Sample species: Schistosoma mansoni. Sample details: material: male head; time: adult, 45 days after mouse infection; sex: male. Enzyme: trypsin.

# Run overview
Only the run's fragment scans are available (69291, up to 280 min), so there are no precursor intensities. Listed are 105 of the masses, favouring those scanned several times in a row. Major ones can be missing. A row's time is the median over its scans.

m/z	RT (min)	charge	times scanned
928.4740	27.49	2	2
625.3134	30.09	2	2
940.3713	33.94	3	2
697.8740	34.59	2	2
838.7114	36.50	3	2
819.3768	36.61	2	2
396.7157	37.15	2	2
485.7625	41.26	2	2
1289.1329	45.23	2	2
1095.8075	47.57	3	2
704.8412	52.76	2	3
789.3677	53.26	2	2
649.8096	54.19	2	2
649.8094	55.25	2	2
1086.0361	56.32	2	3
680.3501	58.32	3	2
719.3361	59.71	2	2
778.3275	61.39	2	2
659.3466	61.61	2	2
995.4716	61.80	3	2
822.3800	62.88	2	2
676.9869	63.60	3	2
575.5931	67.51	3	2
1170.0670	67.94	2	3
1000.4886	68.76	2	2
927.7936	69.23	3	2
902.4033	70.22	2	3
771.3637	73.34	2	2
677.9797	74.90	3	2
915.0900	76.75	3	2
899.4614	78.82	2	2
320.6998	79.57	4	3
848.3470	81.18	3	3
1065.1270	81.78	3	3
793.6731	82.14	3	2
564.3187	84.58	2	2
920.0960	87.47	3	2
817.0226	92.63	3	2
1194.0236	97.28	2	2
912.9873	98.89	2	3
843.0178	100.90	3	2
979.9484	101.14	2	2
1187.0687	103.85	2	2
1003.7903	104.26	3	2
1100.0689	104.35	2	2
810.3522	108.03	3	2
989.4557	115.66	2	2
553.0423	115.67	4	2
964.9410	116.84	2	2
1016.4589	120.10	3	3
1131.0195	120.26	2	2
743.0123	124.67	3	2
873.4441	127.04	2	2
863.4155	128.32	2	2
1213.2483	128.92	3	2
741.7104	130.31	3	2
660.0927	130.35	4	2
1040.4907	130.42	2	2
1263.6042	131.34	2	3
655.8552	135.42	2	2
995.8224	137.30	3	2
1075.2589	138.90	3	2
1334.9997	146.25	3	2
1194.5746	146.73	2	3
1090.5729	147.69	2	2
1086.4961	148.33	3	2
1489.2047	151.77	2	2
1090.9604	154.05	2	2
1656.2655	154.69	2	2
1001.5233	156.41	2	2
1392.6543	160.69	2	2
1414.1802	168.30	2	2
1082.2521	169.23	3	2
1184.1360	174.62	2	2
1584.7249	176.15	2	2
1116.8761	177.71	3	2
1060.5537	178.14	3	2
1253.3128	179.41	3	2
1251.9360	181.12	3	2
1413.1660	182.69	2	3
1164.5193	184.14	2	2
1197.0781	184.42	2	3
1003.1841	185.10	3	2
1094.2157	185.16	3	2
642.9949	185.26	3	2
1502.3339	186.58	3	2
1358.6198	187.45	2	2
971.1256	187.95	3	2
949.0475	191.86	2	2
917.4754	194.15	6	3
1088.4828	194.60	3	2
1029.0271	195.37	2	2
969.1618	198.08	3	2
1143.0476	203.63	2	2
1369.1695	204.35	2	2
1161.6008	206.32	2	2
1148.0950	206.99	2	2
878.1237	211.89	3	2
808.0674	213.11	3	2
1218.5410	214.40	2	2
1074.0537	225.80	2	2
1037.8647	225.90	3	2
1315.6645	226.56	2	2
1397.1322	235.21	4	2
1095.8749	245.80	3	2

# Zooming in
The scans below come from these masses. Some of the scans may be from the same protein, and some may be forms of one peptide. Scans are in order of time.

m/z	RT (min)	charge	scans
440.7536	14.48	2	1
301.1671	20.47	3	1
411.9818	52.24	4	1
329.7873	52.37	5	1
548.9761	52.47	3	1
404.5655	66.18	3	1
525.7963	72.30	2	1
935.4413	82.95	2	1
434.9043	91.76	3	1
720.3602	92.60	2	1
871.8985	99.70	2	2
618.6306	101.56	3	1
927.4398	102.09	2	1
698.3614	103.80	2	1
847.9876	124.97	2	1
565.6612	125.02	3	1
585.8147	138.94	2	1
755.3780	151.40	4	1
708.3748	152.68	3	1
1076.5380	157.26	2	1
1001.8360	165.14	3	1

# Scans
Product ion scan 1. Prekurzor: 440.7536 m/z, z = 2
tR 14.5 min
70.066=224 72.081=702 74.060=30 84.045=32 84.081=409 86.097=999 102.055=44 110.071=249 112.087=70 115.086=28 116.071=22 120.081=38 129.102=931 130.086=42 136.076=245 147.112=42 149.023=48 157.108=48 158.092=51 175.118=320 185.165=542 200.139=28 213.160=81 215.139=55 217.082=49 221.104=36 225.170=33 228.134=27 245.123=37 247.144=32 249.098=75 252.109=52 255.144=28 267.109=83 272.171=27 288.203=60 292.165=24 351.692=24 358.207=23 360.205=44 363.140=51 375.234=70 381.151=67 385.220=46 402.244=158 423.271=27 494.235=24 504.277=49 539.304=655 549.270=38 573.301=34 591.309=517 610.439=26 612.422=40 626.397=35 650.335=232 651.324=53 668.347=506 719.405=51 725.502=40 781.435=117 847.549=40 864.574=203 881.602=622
First choice: VIEHNIR
P(correct): 99%
Protein: Proteasome regulatory subunit-related (G4LX66)
Fragment annotation: 72.081 (imm V); 84.045 (imm E-H2O); 86.097 (imm L/I); 102.055 (imm E); 110.071 (imm H); 112.087 (imm R-NH3); 157.108 (y(1)-H2O); 158.092 (y(1)-NH3); 175.118 (y(1)); 185.165 (a(2)); 200.139 (int NI-CO); 213.160 (b(2)); 228.134 (int NI); 249.098 (int EH-H2O); 252.109 (int HN); 267.109 (int EH); 288.203 (y(2)); 363.140 (int EHN-H2O); 381.151 (int EHN); 385.220 (y(3)-NH3); 402.244 (y(3)); 494.235 (int IEHN); 539.304 (y(4)); 650.335 (y(5)-H2O); 651.324 (y(5)-NH3); 668.347 (y(5)); 781.435 (y(6))
Likely interfering peptide: YKSELSR, 2+, precursor 441.74. Ions: 292.165 (b(2)); 375.234 (y(3)); 504.277 (y(4)); 591.309 (y(5)); 719.405 (y(6))

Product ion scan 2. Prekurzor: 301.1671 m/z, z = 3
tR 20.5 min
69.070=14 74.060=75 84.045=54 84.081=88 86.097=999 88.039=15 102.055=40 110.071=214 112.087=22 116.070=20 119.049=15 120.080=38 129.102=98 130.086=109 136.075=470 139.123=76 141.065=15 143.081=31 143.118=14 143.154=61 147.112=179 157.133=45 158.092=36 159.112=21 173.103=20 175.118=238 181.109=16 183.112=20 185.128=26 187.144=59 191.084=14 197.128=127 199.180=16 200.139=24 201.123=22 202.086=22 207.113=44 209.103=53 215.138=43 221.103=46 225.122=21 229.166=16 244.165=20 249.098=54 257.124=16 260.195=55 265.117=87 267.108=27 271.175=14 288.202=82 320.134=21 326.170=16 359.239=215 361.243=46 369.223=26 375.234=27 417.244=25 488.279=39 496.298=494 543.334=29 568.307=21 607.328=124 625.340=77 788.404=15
First choice: LYEHALR
P(correct): 99%
Protein: Proteasome regulatory subunit-related (G4LX66)
Fragment annotation: 84.045 (imm E-H2O); 86.097 (imm L/I); 102.055 (imm E); 110.071 (imm H); 112.087 (imm R-NH3); 136.075 (imm Y); 157.133 (int AL-CO); 158.092 (y(1)-NH3); 175.118 (y(1)); 181.109 (int HA-CO); 185.128 (int AL); 209.103 (int HA); 249.098 (int EH-H2O); 267.108 (int EH); 271.175 (y(2)-NH3); 288.202 (y(2)); 359.239 (y(3)); 496.298 (y(4)); 607.328 (y(5)-H2O); 625.340 (y(5)); 788.404 (y(6))

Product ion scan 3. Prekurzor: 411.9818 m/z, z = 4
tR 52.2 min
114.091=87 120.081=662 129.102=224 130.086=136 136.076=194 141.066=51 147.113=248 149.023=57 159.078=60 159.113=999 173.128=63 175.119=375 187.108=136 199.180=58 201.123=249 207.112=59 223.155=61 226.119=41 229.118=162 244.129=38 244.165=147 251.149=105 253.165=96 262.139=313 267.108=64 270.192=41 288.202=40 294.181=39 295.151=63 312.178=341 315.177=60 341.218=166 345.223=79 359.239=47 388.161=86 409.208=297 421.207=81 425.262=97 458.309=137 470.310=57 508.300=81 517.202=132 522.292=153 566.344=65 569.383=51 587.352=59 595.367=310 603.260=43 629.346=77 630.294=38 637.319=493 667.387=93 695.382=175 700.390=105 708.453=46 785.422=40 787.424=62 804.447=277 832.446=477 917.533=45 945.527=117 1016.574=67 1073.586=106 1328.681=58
First choice: LRPAQEHLAGFIHR
P(correct): 99%
Protein: Prohormone-4 (G4LZA8)
Fragment annotation: 120.081 (imm F); 175.119 (y(1)); 253.165 (b(2)-NH3); 270.192 (b(2)); 295.151 (y(2)-NH3); 312.178 (y(2)); 315.177 (y(5)++); 425.262 (y(3)); 566.344 (b(5)); 629.346 (y(5)); 667.387 (a(6)); 695.382 (b(6)); 700.390 (y(6)); 804.447 (a(7)); 832.446 (b(7)); 917.533 (a(8)); 945.527 (b(8)); 1016.574 (b(9)); 1073.586 (b(10))

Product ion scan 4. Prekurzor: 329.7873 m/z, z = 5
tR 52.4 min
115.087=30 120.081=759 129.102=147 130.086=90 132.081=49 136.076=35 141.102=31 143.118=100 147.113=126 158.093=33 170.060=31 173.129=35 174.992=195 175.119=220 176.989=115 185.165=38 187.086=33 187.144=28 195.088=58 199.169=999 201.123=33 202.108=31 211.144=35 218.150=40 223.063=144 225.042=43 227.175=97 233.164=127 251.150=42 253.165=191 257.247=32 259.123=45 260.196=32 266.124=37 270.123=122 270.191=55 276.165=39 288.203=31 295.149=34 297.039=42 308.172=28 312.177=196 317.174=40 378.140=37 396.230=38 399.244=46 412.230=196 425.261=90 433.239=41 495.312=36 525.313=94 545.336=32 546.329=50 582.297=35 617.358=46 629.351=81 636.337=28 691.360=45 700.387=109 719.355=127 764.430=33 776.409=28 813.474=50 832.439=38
The same neutral mass as scan 3, at another charge and at about the same time. Shared peaks include scan 3's b(2), b(7), y(1), y(2), y(3), y(5) and y(6).
First choice: LRPAQEHLAGFIHR
P(correct): 99%
Protein: Prohormone-4 (G4LZA8)
Fragment annotation: 120.081 (imm F); 158.093 (y(1)-NH3); 175.119 (y(1)); 253.165 (b(2)-NH3); 270.191 (b(2)); 295.149 (y(2)-NH3); 312.177 (y(2)); 425.261 (y(3)); 629.351 (y(5)); 700.387 (y(6)); 813.474 (y(7)); 832.439 (b(7))

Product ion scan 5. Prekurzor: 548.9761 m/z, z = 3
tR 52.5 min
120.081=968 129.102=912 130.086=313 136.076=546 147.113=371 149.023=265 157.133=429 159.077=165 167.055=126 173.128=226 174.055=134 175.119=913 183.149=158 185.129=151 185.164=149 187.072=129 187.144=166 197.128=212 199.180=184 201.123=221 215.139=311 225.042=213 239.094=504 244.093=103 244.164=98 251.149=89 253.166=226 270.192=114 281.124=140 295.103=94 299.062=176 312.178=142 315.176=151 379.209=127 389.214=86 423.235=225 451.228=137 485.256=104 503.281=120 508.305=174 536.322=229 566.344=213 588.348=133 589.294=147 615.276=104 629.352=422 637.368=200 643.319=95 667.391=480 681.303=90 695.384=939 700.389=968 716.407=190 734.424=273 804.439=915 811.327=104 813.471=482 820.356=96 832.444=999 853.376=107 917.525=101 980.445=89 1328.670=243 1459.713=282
The same neutral mass as scan 4, at another charge and at about the same time. Shared peaks include that scan's b(2), b(7), y(1), y(2), y(5), y(6) and y(7).
First choice: LRPAQEHLAGFIHR
P(correct): 99%
Protein: Prohormone-4 (G4LZA8)
Fragment annotation: 120.081 (imm F); 175.119 (y(1)); 253.166 (b(2)-NH3); 270.192 (b(2)); 312.178 (y(2)); 315.176 (y(5)++); 379.209 (int HLAG); 451.228 (int EHLA); 566.344 (b(5)); 629.352 (y(5)); 667.391 (a(6)); 695.384 (b(6)); 700.389 (y(6)); 813.471 (y(7)); 832.444 (b(7))

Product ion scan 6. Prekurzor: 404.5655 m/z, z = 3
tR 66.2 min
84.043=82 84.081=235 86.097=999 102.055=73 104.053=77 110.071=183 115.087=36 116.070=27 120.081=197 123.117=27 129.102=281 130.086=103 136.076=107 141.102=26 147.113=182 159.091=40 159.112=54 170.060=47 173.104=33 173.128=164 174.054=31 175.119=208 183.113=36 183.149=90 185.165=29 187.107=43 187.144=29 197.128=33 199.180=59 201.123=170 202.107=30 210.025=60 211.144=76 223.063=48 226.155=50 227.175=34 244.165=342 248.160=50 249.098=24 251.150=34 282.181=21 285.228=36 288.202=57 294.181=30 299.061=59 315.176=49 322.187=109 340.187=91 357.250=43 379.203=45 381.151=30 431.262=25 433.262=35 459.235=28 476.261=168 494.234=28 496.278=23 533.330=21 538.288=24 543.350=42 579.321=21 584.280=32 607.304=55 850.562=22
First choice: LNEHLILMTK
P(correct): 90%
Protein: Proteasome regulatory subunit-related (G4LX66)
Fragment annotation: 84.043 (imm E-H2O); 84.081 (imm K-NH3); 86.097 (imm L/I); 102.055 (imm E); 104.053 (imm M); 110.071 (imm H); 116.070 (y(2)-NH3++); 129.102 (y(1)-H2O); 130.086 (y(1)-NH3); 147.113 (y(1)); 248.160 (y(2)); 294.181 (y(5)-H2O++); 379.203 (y(3)); 381.151 (int NEH); 494.234 (b(4))

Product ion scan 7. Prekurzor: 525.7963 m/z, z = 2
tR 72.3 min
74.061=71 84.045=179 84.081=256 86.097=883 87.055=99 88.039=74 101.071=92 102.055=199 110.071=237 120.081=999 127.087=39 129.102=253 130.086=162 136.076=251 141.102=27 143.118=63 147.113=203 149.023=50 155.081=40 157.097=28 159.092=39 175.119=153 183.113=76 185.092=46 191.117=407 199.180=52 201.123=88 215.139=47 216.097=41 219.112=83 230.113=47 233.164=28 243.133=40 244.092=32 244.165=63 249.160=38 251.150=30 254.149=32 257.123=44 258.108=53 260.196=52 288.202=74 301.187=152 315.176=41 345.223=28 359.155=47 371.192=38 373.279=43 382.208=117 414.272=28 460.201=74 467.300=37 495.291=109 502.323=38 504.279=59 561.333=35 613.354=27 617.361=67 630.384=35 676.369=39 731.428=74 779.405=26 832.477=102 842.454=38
First choice: AFTTQELLK
P(correct): 99%
Protein: Proteasome regulatory subunit-related (G4LX66)
Fragment annotation: 74.061 (imm T); 84.045 (imm E-H2O); 84.081 (imm K-NH3); 86.097 (imm L/I); 101.071 (imm Q); 102.055 (imm E); 120.081 (imm F); 129.102 (y(1)-H2O); 130.086 (y(1)-NH3); 147.113 (y(1)); 191.117 (a(2)); 215.139 (int EL-CO); 219.112 (b(2)); 230.113 (int TQ); 243.133 (int EL); 258.108 (int QE); 260.196 (y(2)); 359.155 (int TQE); 371.192 (int QEL); 373.279 (y(3)); 460.201 (int TTQE); 502.323 (y(4)); 613.354 (y(5)-NH3); 630.384 (y(5)); 731.428 (y(6)); 832.477 (y(7))

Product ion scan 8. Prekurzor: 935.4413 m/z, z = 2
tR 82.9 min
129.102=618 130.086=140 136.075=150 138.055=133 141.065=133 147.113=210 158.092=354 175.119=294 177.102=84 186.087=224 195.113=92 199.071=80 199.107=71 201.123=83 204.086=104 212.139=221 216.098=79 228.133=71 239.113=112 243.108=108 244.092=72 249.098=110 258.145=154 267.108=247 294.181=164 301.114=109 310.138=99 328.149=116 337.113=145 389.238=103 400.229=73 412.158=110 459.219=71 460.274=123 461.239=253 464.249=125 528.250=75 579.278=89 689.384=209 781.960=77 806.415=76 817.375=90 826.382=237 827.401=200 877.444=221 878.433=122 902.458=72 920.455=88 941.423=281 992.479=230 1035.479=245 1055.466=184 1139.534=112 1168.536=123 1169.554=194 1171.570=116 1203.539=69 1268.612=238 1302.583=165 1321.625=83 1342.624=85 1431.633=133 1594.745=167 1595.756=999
First choice: KM[Oxidation]PTEVLNDWSYNTR
P(correct): 90%
Protein: Proteasome regulatory subunit-related (G4LX66)
Fragment annotation: 136.075 (imm Y); 158.092 (y(1)-NH3); 175.119 (y(1)); 212.139 (b(2)-CH4SO); 826.382 (y(6)); 941.423 (y(7)); 1055.466 (y(8)); 1168.536 (y(9)); 1594.745 (b(13))

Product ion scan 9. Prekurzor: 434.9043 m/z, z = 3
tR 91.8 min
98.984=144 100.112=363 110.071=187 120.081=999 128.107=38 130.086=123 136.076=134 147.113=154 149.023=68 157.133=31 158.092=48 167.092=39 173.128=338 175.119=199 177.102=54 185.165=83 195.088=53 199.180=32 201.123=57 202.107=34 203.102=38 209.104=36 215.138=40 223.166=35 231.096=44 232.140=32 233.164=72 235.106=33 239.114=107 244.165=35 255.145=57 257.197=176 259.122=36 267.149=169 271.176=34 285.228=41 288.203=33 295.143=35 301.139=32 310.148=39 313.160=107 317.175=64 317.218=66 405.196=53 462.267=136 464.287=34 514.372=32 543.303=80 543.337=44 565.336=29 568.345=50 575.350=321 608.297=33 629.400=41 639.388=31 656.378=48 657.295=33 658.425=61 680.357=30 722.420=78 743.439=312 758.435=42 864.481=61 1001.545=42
First choice: SITHALDTFGLK
P(correct): 99%
Protein: EKC/KEOPS complex subunit CGI121 (A0A5K4F1A2)
Fragment annotation: 110.071 (imm H); 120.081 (imm F); 130.086 (y(1)-NH3); 147.113 (y(1)); 173.128 (a(2)); 201.123 (b(2)); 317.218 (y(3)); 464.287 (y(4)); 565.336 (y(5)); 680.357 (y(6)); 864.481 (y(8)); 1001.545 (y(9))

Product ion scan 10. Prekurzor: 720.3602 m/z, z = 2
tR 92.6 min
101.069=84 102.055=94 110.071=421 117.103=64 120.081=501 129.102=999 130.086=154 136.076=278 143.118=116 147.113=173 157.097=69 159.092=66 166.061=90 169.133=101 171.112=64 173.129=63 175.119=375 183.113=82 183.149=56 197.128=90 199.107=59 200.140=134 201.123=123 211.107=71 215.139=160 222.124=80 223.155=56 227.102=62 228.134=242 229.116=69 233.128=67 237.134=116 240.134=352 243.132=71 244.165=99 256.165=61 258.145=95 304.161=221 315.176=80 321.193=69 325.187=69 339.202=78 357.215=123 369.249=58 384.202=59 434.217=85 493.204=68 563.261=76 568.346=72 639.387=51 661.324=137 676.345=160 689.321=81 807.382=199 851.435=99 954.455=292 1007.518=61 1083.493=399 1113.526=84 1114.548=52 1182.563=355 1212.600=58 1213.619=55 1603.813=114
First choice: EKVEFMLEQMR
P(correct): 90%
Protein: Proteasome regulatory subunit-related (G4LX66)
Fragment annotation: 101.069 (imm Q); 102.055 (a(1)); 120.081 (imm F); 175.119 (y(1)); 240.134 (b(2)-H2O); 258.145 (b(2)); 339.202 (b(3)-H2O); 357.215 (b(3)); 434.217 (y(3)); 563.261 (y(4)); 676.345 (y(5)); 807.382 (y(6)); 954.455 (y(7)); 1083.493 (y(8)); 1182.563 (y(9))

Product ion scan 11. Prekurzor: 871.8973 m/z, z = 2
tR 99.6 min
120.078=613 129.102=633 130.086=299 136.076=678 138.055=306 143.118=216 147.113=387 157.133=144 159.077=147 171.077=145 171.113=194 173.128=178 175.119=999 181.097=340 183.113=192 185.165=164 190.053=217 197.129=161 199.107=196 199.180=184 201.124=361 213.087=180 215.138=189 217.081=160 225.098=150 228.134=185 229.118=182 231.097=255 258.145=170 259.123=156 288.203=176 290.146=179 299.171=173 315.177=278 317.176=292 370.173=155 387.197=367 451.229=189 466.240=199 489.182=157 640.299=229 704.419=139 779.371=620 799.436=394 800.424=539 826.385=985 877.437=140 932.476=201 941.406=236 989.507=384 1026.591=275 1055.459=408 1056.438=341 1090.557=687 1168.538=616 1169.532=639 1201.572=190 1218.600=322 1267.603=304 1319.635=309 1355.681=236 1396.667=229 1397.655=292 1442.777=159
First choice: M[Oxidation]PTEVLNDWSYNTR as its M+1 isotope
P(correct): 98%
Protein: Proteasome regulatory subunit-related (G4LX66)
Fragment annotation: 136.076 (imm Y); 175.119 (y(1)); 181.097 (b(2)-CH4SO); 640.299 (y(5)); 826.385 (y(6)); 941.406 (y(7)); 1055.459 (y(8)); 1168.538 (y(9)); 1169.532 (y(9) 13C); 1267.603 (y(10)); 1396.667 (y(11))

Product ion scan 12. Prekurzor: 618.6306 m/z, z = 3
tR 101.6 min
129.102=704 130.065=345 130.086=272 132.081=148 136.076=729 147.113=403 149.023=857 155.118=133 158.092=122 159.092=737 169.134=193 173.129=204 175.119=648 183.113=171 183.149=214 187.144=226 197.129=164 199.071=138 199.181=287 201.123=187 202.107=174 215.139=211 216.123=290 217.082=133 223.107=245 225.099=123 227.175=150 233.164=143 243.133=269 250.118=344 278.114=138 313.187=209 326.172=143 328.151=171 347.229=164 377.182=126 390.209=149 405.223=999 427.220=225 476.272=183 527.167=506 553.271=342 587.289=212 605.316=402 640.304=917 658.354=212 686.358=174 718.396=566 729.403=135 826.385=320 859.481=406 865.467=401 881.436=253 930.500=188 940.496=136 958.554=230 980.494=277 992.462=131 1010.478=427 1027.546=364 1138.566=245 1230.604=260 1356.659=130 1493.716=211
First choice: KMPTEVLNDWSYNTR
P(correct): 99%
Protein: Proteasome regulatory subunit-related (G4LX66)
Fragment annotation: 136.076 (imm Y); 158.092 (y(1)-NH3); 159.092 (imm W); 175.119 (y(1)); 328.151 (int PTE); 390.209 (y(3)); 427.220 (int PTEV); 553.271 (y(4)); 587.289 (b(5)); 640.304 (y(5)); 686.358 (b(6)); 826.385 (y(6))

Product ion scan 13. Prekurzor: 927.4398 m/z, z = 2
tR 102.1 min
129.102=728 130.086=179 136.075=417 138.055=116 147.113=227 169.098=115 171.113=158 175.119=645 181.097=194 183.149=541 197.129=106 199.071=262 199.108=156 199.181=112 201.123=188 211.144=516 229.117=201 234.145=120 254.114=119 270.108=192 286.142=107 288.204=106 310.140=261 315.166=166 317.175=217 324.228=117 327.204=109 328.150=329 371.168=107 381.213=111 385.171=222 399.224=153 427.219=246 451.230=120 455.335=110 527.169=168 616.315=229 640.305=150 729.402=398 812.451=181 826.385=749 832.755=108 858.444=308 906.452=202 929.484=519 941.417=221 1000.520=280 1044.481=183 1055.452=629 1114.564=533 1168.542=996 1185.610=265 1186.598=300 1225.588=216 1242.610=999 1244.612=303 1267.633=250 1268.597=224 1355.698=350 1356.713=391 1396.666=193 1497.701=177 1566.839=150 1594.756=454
Same neutral mass as scan 12, at another charge. Shared peaks include scan 12's y(1), y(5) and y(6).
First choice: KMPTEVLNDWSYNTR
P(correct): 90%
Protein: Proteasome regulatory subunit-related (G4LX66)
Fragment annotation: 136.075 (imm Y); 175.119 (y(1)); 310.140 (int PTE-H2O); 327.204 (int VLN); 328.150 (int PTE); 427.219 (int PTEV); 640.305 (y(5)); 826.385 (y(6)); 941.417 (y(7)); 1055.452 (y(8)); 1168.542 (y(9)); 1396.666 (y(11)); 1497.701 (y(12)); 1594.756 (y(13))

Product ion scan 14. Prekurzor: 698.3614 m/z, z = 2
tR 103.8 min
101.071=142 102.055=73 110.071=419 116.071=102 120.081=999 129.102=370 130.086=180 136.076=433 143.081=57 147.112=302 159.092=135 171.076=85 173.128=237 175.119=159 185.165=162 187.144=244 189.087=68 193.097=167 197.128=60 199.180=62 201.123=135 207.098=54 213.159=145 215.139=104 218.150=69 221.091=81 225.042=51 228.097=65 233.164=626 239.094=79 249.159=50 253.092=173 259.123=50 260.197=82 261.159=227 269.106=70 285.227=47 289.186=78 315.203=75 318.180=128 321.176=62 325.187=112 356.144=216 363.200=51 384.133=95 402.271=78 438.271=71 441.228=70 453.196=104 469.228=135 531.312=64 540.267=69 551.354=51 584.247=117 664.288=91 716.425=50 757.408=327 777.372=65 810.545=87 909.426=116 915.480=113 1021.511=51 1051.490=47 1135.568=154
First choice: FLGYGTPEELAAK
P(correct): 99%
Protein: Prohormone-4 (G4LZA8)
Fragment annotation: 102.055 (imm E); 120.081 (imm F); 129.102 (y(1)-H2O); 130.086 (y(1)-NH3); 136.076 (imm Y); 143.081 (int AA); 147.112 (y(1)); 193.097 (int GY-CO); 201.123 (y(2)-NH3); 218.150 (y(2)); 221.091 (int GY); 233.164 (a(2)); 261.159 (b(2)); 289.186 (y(3)); 318.180 (b(3)); 356.144 (int PEE); 402.271 (y(4)); 469.228 (int PEEL); 531.312 (y(5)); 540.267 (int PEELA); 757.408 (y(7)); 915.480 (y(9)); 1135.568 (y(11))

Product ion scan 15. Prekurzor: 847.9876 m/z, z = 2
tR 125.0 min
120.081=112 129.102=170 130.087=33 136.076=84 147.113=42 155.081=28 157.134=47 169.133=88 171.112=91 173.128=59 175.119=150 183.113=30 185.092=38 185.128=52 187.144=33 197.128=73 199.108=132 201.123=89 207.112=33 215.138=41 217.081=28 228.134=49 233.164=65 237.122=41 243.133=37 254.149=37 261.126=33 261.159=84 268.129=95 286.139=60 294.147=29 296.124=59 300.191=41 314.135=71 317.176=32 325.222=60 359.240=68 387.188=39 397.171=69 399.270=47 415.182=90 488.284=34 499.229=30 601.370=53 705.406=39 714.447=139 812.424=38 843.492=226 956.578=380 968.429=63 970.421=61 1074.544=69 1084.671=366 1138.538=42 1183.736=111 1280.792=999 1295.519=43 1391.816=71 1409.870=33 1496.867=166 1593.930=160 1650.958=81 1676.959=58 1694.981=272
First choice: TPSEPVKLELIEALR
P(correct): 99%
Protein: Proteasome regulatory subunit-related (G4LX66)
Fragment annotation: 157.134 (int AL-CO); 169.133 (int PV-CO); 171.112 (a(2)); 175.119 (y(1)); 185.092 (int PS); 185.128 (int AL); 197.128 (int PV); 199.108 (b(2)); 215.138 (int LE-CO); 217.081 (int SE); 243.133 (int LE); 268.129 (b(3)-H2O); 286.139 (b(3)); 296.124 (int PSE-H2O); 314.135 (int PSE); 325.222 (int PVK); 359.240 (y(3)); 387.188 (a(4)); 397.171 (b(4)-H2O); 415.182 (b(4)); 488.284 (y(4)); 601.370 (y(5)); 714.447 (y(6)); 843.492 (y(7)); 956.578 (y(8)); 1084.671 (y(9)); 1183.736 (y(10)); 1280.792 (y(11)); 1391.816 (y(12)-H2O); 1496.867 (y(13)); 1593.930 (y(14))

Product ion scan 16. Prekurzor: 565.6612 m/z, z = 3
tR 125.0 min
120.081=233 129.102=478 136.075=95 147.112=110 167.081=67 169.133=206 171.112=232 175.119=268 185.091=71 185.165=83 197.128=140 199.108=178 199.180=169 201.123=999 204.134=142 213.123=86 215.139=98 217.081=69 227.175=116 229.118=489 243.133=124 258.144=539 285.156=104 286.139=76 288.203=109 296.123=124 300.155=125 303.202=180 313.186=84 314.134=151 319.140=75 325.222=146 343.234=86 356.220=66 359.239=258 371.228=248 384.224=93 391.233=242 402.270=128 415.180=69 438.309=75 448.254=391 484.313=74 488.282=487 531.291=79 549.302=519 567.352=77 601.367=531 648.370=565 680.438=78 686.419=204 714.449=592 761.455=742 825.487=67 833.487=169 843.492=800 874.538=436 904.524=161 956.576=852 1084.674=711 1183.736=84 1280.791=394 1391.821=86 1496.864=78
The same neutral mass as scan 15, in a different charge state and at about the same time. The peaks in common include that scan's y(5), y(6), y(7), y(8), y(9), y(10), y(11) and y(13).
First choice: TPSEPVKLELIEALR
P(correct): 99%
Protein: Proteasome regulatory subunit-related (G4LX66)
Fragment annotation: 167.081 (int PS-H2O); 169.133 (int PV-CO); 171.112 (a(2)); 175.119 (y(1)); 185.091 (int PS); 197.128 (int PV); 199.108 (b(2)); 199.180 (int LI-CO); 215.139 (int LE-CO); 217.081 (int SE); 227.175 (int LI); 243.133 (int LE); 258.144 (a(3)); 286.139 (b(3)); 288.203 (y(2)); 296.123 (int PSE-H2O); 314.134 (int PSE); 325.222 (int PVK); 356.220 (int LEL); 359.239 (y(3)); 371.228 (int KLE); 415.180 (b(4)); 438.309 (int PVKL); 484.313 (int KLEL); 488.282 (y(4)); 567.352 (int PVKLE); 601.367 (y(5)); 714.449 (y(6)); 825.487 (y(7)-H2O); 843.492 (y(7)); 956.576 (y(8)); 1084.674 (y(9)); 1183.736 (y(10)); 1280.791 (y(11)); 1391.821 (y(12)-H2O); 1496.864 (y(13))

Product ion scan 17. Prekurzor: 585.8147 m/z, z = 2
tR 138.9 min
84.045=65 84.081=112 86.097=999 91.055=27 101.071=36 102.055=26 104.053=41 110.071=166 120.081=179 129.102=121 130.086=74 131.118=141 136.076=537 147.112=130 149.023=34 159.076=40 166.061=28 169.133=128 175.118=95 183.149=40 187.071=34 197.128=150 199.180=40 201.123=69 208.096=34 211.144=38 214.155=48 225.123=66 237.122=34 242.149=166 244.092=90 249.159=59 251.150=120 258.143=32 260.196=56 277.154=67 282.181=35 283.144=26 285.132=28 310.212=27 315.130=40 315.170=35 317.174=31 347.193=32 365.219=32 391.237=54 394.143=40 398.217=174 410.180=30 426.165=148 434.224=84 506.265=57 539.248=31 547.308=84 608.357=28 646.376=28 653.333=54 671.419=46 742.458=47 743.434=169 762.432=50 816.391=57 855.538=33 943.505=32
First choice: IQIYFDMLK
P(correct): 99%
Protein: Proteasome regulatory subunit-related (G4LX66)
Fragment annotation: 84.045 (imm Q-NH3); 84.081 (imm K-NH3); 86.097 (imm L/I); 101.071 (imm Q); 104.053 (imm M); 120.081 (imm F); 129.102 (y(1)-H2O); 130.086 (y(1)-NH3); 136.076 (imm Y); 147.112 (y(1)); 214.155 (a(2)); 225.123 (b(2)-NH3); 242.149 (b(2)); 249.159 (int IY-CO); 260.196 (y(2)); 277.154 (int IY); 391.237 (y(3)); 394.143 (int FDM); 426.165 (int YFD); 506.265 (y(4)); 539.248 (int IYFD); 653.333 (y(5)); 816.391 (y(6))

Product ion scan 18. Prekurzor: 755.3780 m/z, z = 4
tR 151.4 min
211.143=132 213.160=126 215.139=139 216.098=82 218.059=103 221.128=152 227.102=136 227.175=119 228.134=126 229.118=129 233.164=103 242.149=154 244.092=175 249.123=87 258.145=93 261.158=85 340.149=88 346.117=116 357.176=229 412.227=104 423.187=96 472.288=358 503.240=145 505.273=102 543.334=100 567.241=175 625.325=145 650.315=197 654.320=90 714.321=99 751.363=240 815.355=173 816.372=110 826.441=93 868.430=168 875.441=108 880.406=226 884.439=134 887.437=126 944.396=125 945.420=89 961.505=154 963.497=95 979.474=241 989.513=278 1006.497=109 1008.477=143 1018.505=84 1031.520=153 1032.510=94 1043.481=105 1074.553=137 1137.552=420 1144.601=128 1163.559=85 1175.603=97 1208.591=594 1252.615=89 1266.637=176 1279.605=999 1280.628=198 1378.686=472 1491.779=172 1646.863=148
First choice: IKESHGDIEGAAAVLQDLQVETFGSM[Oxidation]EK
P(correct): 90%
Protein: Proteasome regulatory subunit-related (G4LX66)
Fragment annotation: 242.149 (int AAV); 258.145 (y(2)-H2O); 357.176 (int LQD); 423.187 (y(3)); 503.240 (y(5)-CH4SO); 567.241 (y(5)); 650.315 (y(6)-CH4SO); 714.321 (y(6)); 751.363 (y(7)-CH4SO); 815.355 (y(7)); 944.396 (y(8)); 979.474 (y(9)-CH4SO); 1043.481 (y(9)); 1137.552 (b(11)); 1208.591 (b(12)); 1279.605 (b(13)); 1378.686 (b(14)); 1491.779 (b(15))

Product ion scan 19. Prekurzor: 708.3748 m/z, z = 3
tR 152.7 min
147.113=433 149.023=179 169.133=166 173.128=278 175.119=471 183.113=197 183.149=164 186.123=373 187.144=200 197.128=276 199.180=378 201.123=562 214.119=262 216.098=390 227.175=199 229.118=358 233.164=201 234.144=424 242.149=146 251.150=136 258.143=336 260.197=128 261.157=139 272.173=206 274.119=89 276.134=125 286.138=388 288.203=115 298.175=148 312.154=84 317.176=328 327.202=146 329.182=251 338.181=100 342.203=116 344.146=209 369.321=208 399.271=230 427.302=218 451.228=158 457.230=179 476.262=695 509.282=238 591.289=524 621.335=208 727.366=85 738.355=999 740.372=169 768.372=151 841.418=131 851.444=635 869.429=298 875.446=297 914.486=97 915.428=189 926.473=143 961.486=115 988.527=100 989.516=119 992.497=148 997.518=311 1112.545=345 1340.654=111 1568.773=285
First choice: LSQLLDLDIDKTEEYLSK
P(correct): 99%
Protein: Proteasome regulatory subunit-related (G4LX66)
Fragment annotation: 147.113 (y(1)); 173.128 (a(2)); 183.113 (b(2)-H2O); 201.123 (b(2)); 234.144 (y(2)); 312.154 (b(3)-NH3); 329.182 (b(3)); 342.203 (int LLD); 344.146 (int DLD); 457.230 (int LDLD); 727.366 (y(12)++); 768.372 (y(6)); 869.429 (y(7)); 997.518 (y(8)); 1112.545 (y(9)); 1340.654 (y(11)); 1568.773 (y(13))

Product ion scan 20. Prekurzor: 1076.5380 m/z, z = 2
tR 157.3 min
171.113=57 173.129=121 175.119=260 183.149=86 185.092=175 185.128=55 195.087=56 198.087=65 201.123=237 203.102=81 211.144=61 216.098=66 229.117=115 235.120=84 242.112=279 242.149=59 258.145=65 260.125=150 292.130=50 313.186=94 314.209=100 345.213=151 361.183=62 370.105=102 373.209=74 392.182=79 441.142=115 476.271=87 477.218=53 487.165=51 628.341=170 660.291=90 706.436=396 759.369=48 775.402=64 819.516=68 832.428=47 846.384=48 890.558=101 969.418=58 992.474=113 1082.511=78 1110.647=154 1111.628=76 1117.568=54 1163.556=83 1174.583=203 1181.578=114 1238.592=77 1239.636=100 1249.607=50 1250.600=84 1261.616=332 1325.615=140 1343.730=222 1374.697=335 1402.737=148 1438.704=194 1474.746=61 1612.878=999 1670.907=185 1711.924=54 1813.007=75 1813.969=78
First choice: SLLAAGNFESAVEQC[Carbamidomethyl]VSLEK
P(correct): 90%
Protein: Proteasome regulatory subunit-related (G4LX66)
Fragment annotation: 173.129 (a(2)); 201.123 (b(2)); 258.145 (y(2)-H2O); 314.209 (b(3)); 476.271 (y(4)); 992.474 (y(8)); 1249.607 (y(11))

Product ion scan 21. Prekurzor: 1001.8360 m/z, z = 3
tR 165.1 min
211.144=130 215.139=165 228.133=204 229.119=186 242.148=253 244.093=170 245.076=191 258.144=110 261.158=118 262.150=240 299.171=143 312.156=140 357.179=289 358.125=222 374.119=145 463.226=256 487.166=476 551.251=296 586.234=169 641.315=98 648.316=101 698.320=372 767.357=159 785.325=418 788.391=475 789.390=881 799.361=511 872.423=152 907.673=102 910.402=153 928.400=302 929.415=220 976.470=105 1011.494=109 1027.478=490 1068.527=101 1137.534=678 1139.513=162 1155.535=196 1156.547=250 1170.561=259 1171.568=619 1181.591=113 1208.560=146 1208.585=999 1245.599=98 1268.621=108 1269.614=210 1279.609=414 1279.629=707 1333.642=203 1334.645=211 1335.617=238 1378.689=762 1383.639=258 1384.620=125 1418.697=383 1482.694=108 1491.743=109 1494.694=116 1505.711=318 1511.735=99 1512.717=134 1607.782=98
First choice: IKESHGDIEGAAAVLQDLQVETFGSMEK as its M+1 isotope
P(correct): 98%
Protein: Proteasome regulatory subunit-related (G4LX66)
Fragment annotation: 242.148 (int AAV); 258.144 (y(2)-H2O); 357.179 (int LQD); 551.251 (y(5)); 698.320 (y(6)); 767.357 (b(7)); 799.361 (y(7)); 910.402 (y(8)-H2O); 928.400 (y(8)); 1027.478 (y(9)); 1137.534 (b(11)); 1155.535 (y(10)); 1156.547 (y(10) 13C); 1208.585 (b(12)); 1268.621 (y(11)); 1269.614 (y(11) 13C); 1279.629 (b(13)); 1378.689 (b(14)); 1383.639 (y(12)); 1494.694 (y(13)-NH3); 1511.735 (y(13)); 1607.782 (y(14)-NH3)

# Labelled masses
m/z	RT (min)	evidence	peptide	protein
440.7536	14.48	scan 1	VIEHNIR	Proteasome regulatory subunit-related (G4LX66)
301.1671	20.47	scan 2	LYEHALR	Proteasome regulatory subunit-related (G4LX66)
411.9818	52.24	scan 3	LRPAQEHLAGFIHR	Prohormone-4 (G4LZA8)
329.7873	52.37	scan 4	LRPAQEHLAGFIHR	Prohormone-4 (G4LZA8)
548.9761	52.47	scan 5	LRPAQEHLAGFIHR	Prohormone-4 (G4LZA8)
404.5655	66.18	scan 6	LNEHLILMTK	Proteasome regulatory subunit-related (G4LX66)
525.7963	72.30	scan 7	AFTTQELLK	Proteasome regulatory subunit-related (G4LX66)
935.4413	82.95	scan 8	KM[Oxidation]PTEVLNDWSYNTR	Proteasome regulatory subunit-related (G4LX66)
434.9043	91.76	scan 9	SITHALDTFGLK	EKC/KEOPS complex subunit CGI121 (A0A5K4F1A2)
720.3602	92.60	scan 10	EKVEFMLEQMR	Proteasome regulatory subunit-related (G4LX66)
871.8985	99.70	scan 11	M[Oxidation]PTEVLNDWSYNTR as its M+1 isotope	Proteasome regulatory subunit-related (G4LX66)
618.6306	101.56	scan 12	KMPTEVLNDWSYNTR	Proteasome regulatory subunit-related (G4LX66)
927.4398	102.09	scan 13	KMPTEVLNDWSYNTR	Proteasome regulatory subunit-related (G4LX66)
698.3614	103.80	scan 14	FLGYGTPEELAAK	Prohormone-4 (G4LZA8)
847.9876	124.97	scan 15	TPSEPVKLELIEALR	Proteasome regulatory subunit-related (G4LX66)
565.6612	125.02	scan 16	TPSEPVKLELIEALR	Proteasome regulatory subunit-related (G4LX66)
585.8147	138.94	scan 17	IQIYFDMLK	Proteasome regulatory subunit-related (G4LX66)
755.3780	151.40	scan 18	IKESHGDIEGAAAVLQDLQVETFGSM[Oxidation]EK	Proteasome regulatory subunit-related (G4LX66)
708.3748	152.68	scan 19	LSQLLDLDIDKTEEYLSK	Proteasome regulatory subunit-related (G4LX66)
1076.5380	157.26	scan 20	SLLAAGNFESAVEQC[Carbamidomethyl]VSLEK	Proteasome regulatory subunit-related (G4LX66)
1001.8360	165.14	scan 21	IKESHGDIEGAAAVLQDLQVETFGSMEK as its M+1 isotope	Proteasome regulatory subunit-related (G4LX66)

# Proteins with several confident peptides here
- Scans 1, 2, 6, 7, 8, 10, 11, 12, 13, 15, 16, 17, 18, 19, 20 and 21: 12 peptides of Proteasome regulatory subunit-related (G4LX66). These scans cover residues 26-45, 76-85, 108-122, 145-172, 174-184, 292-309, 316-322, 348-354, 368-385 and 409-423 of its 445 residues.
- Scans 3, 4, 5 and 14: 2 peptides of Prohormone-4 (G4LZA8). These scans cover residues 81-94 and 103-115 of its 214 residues.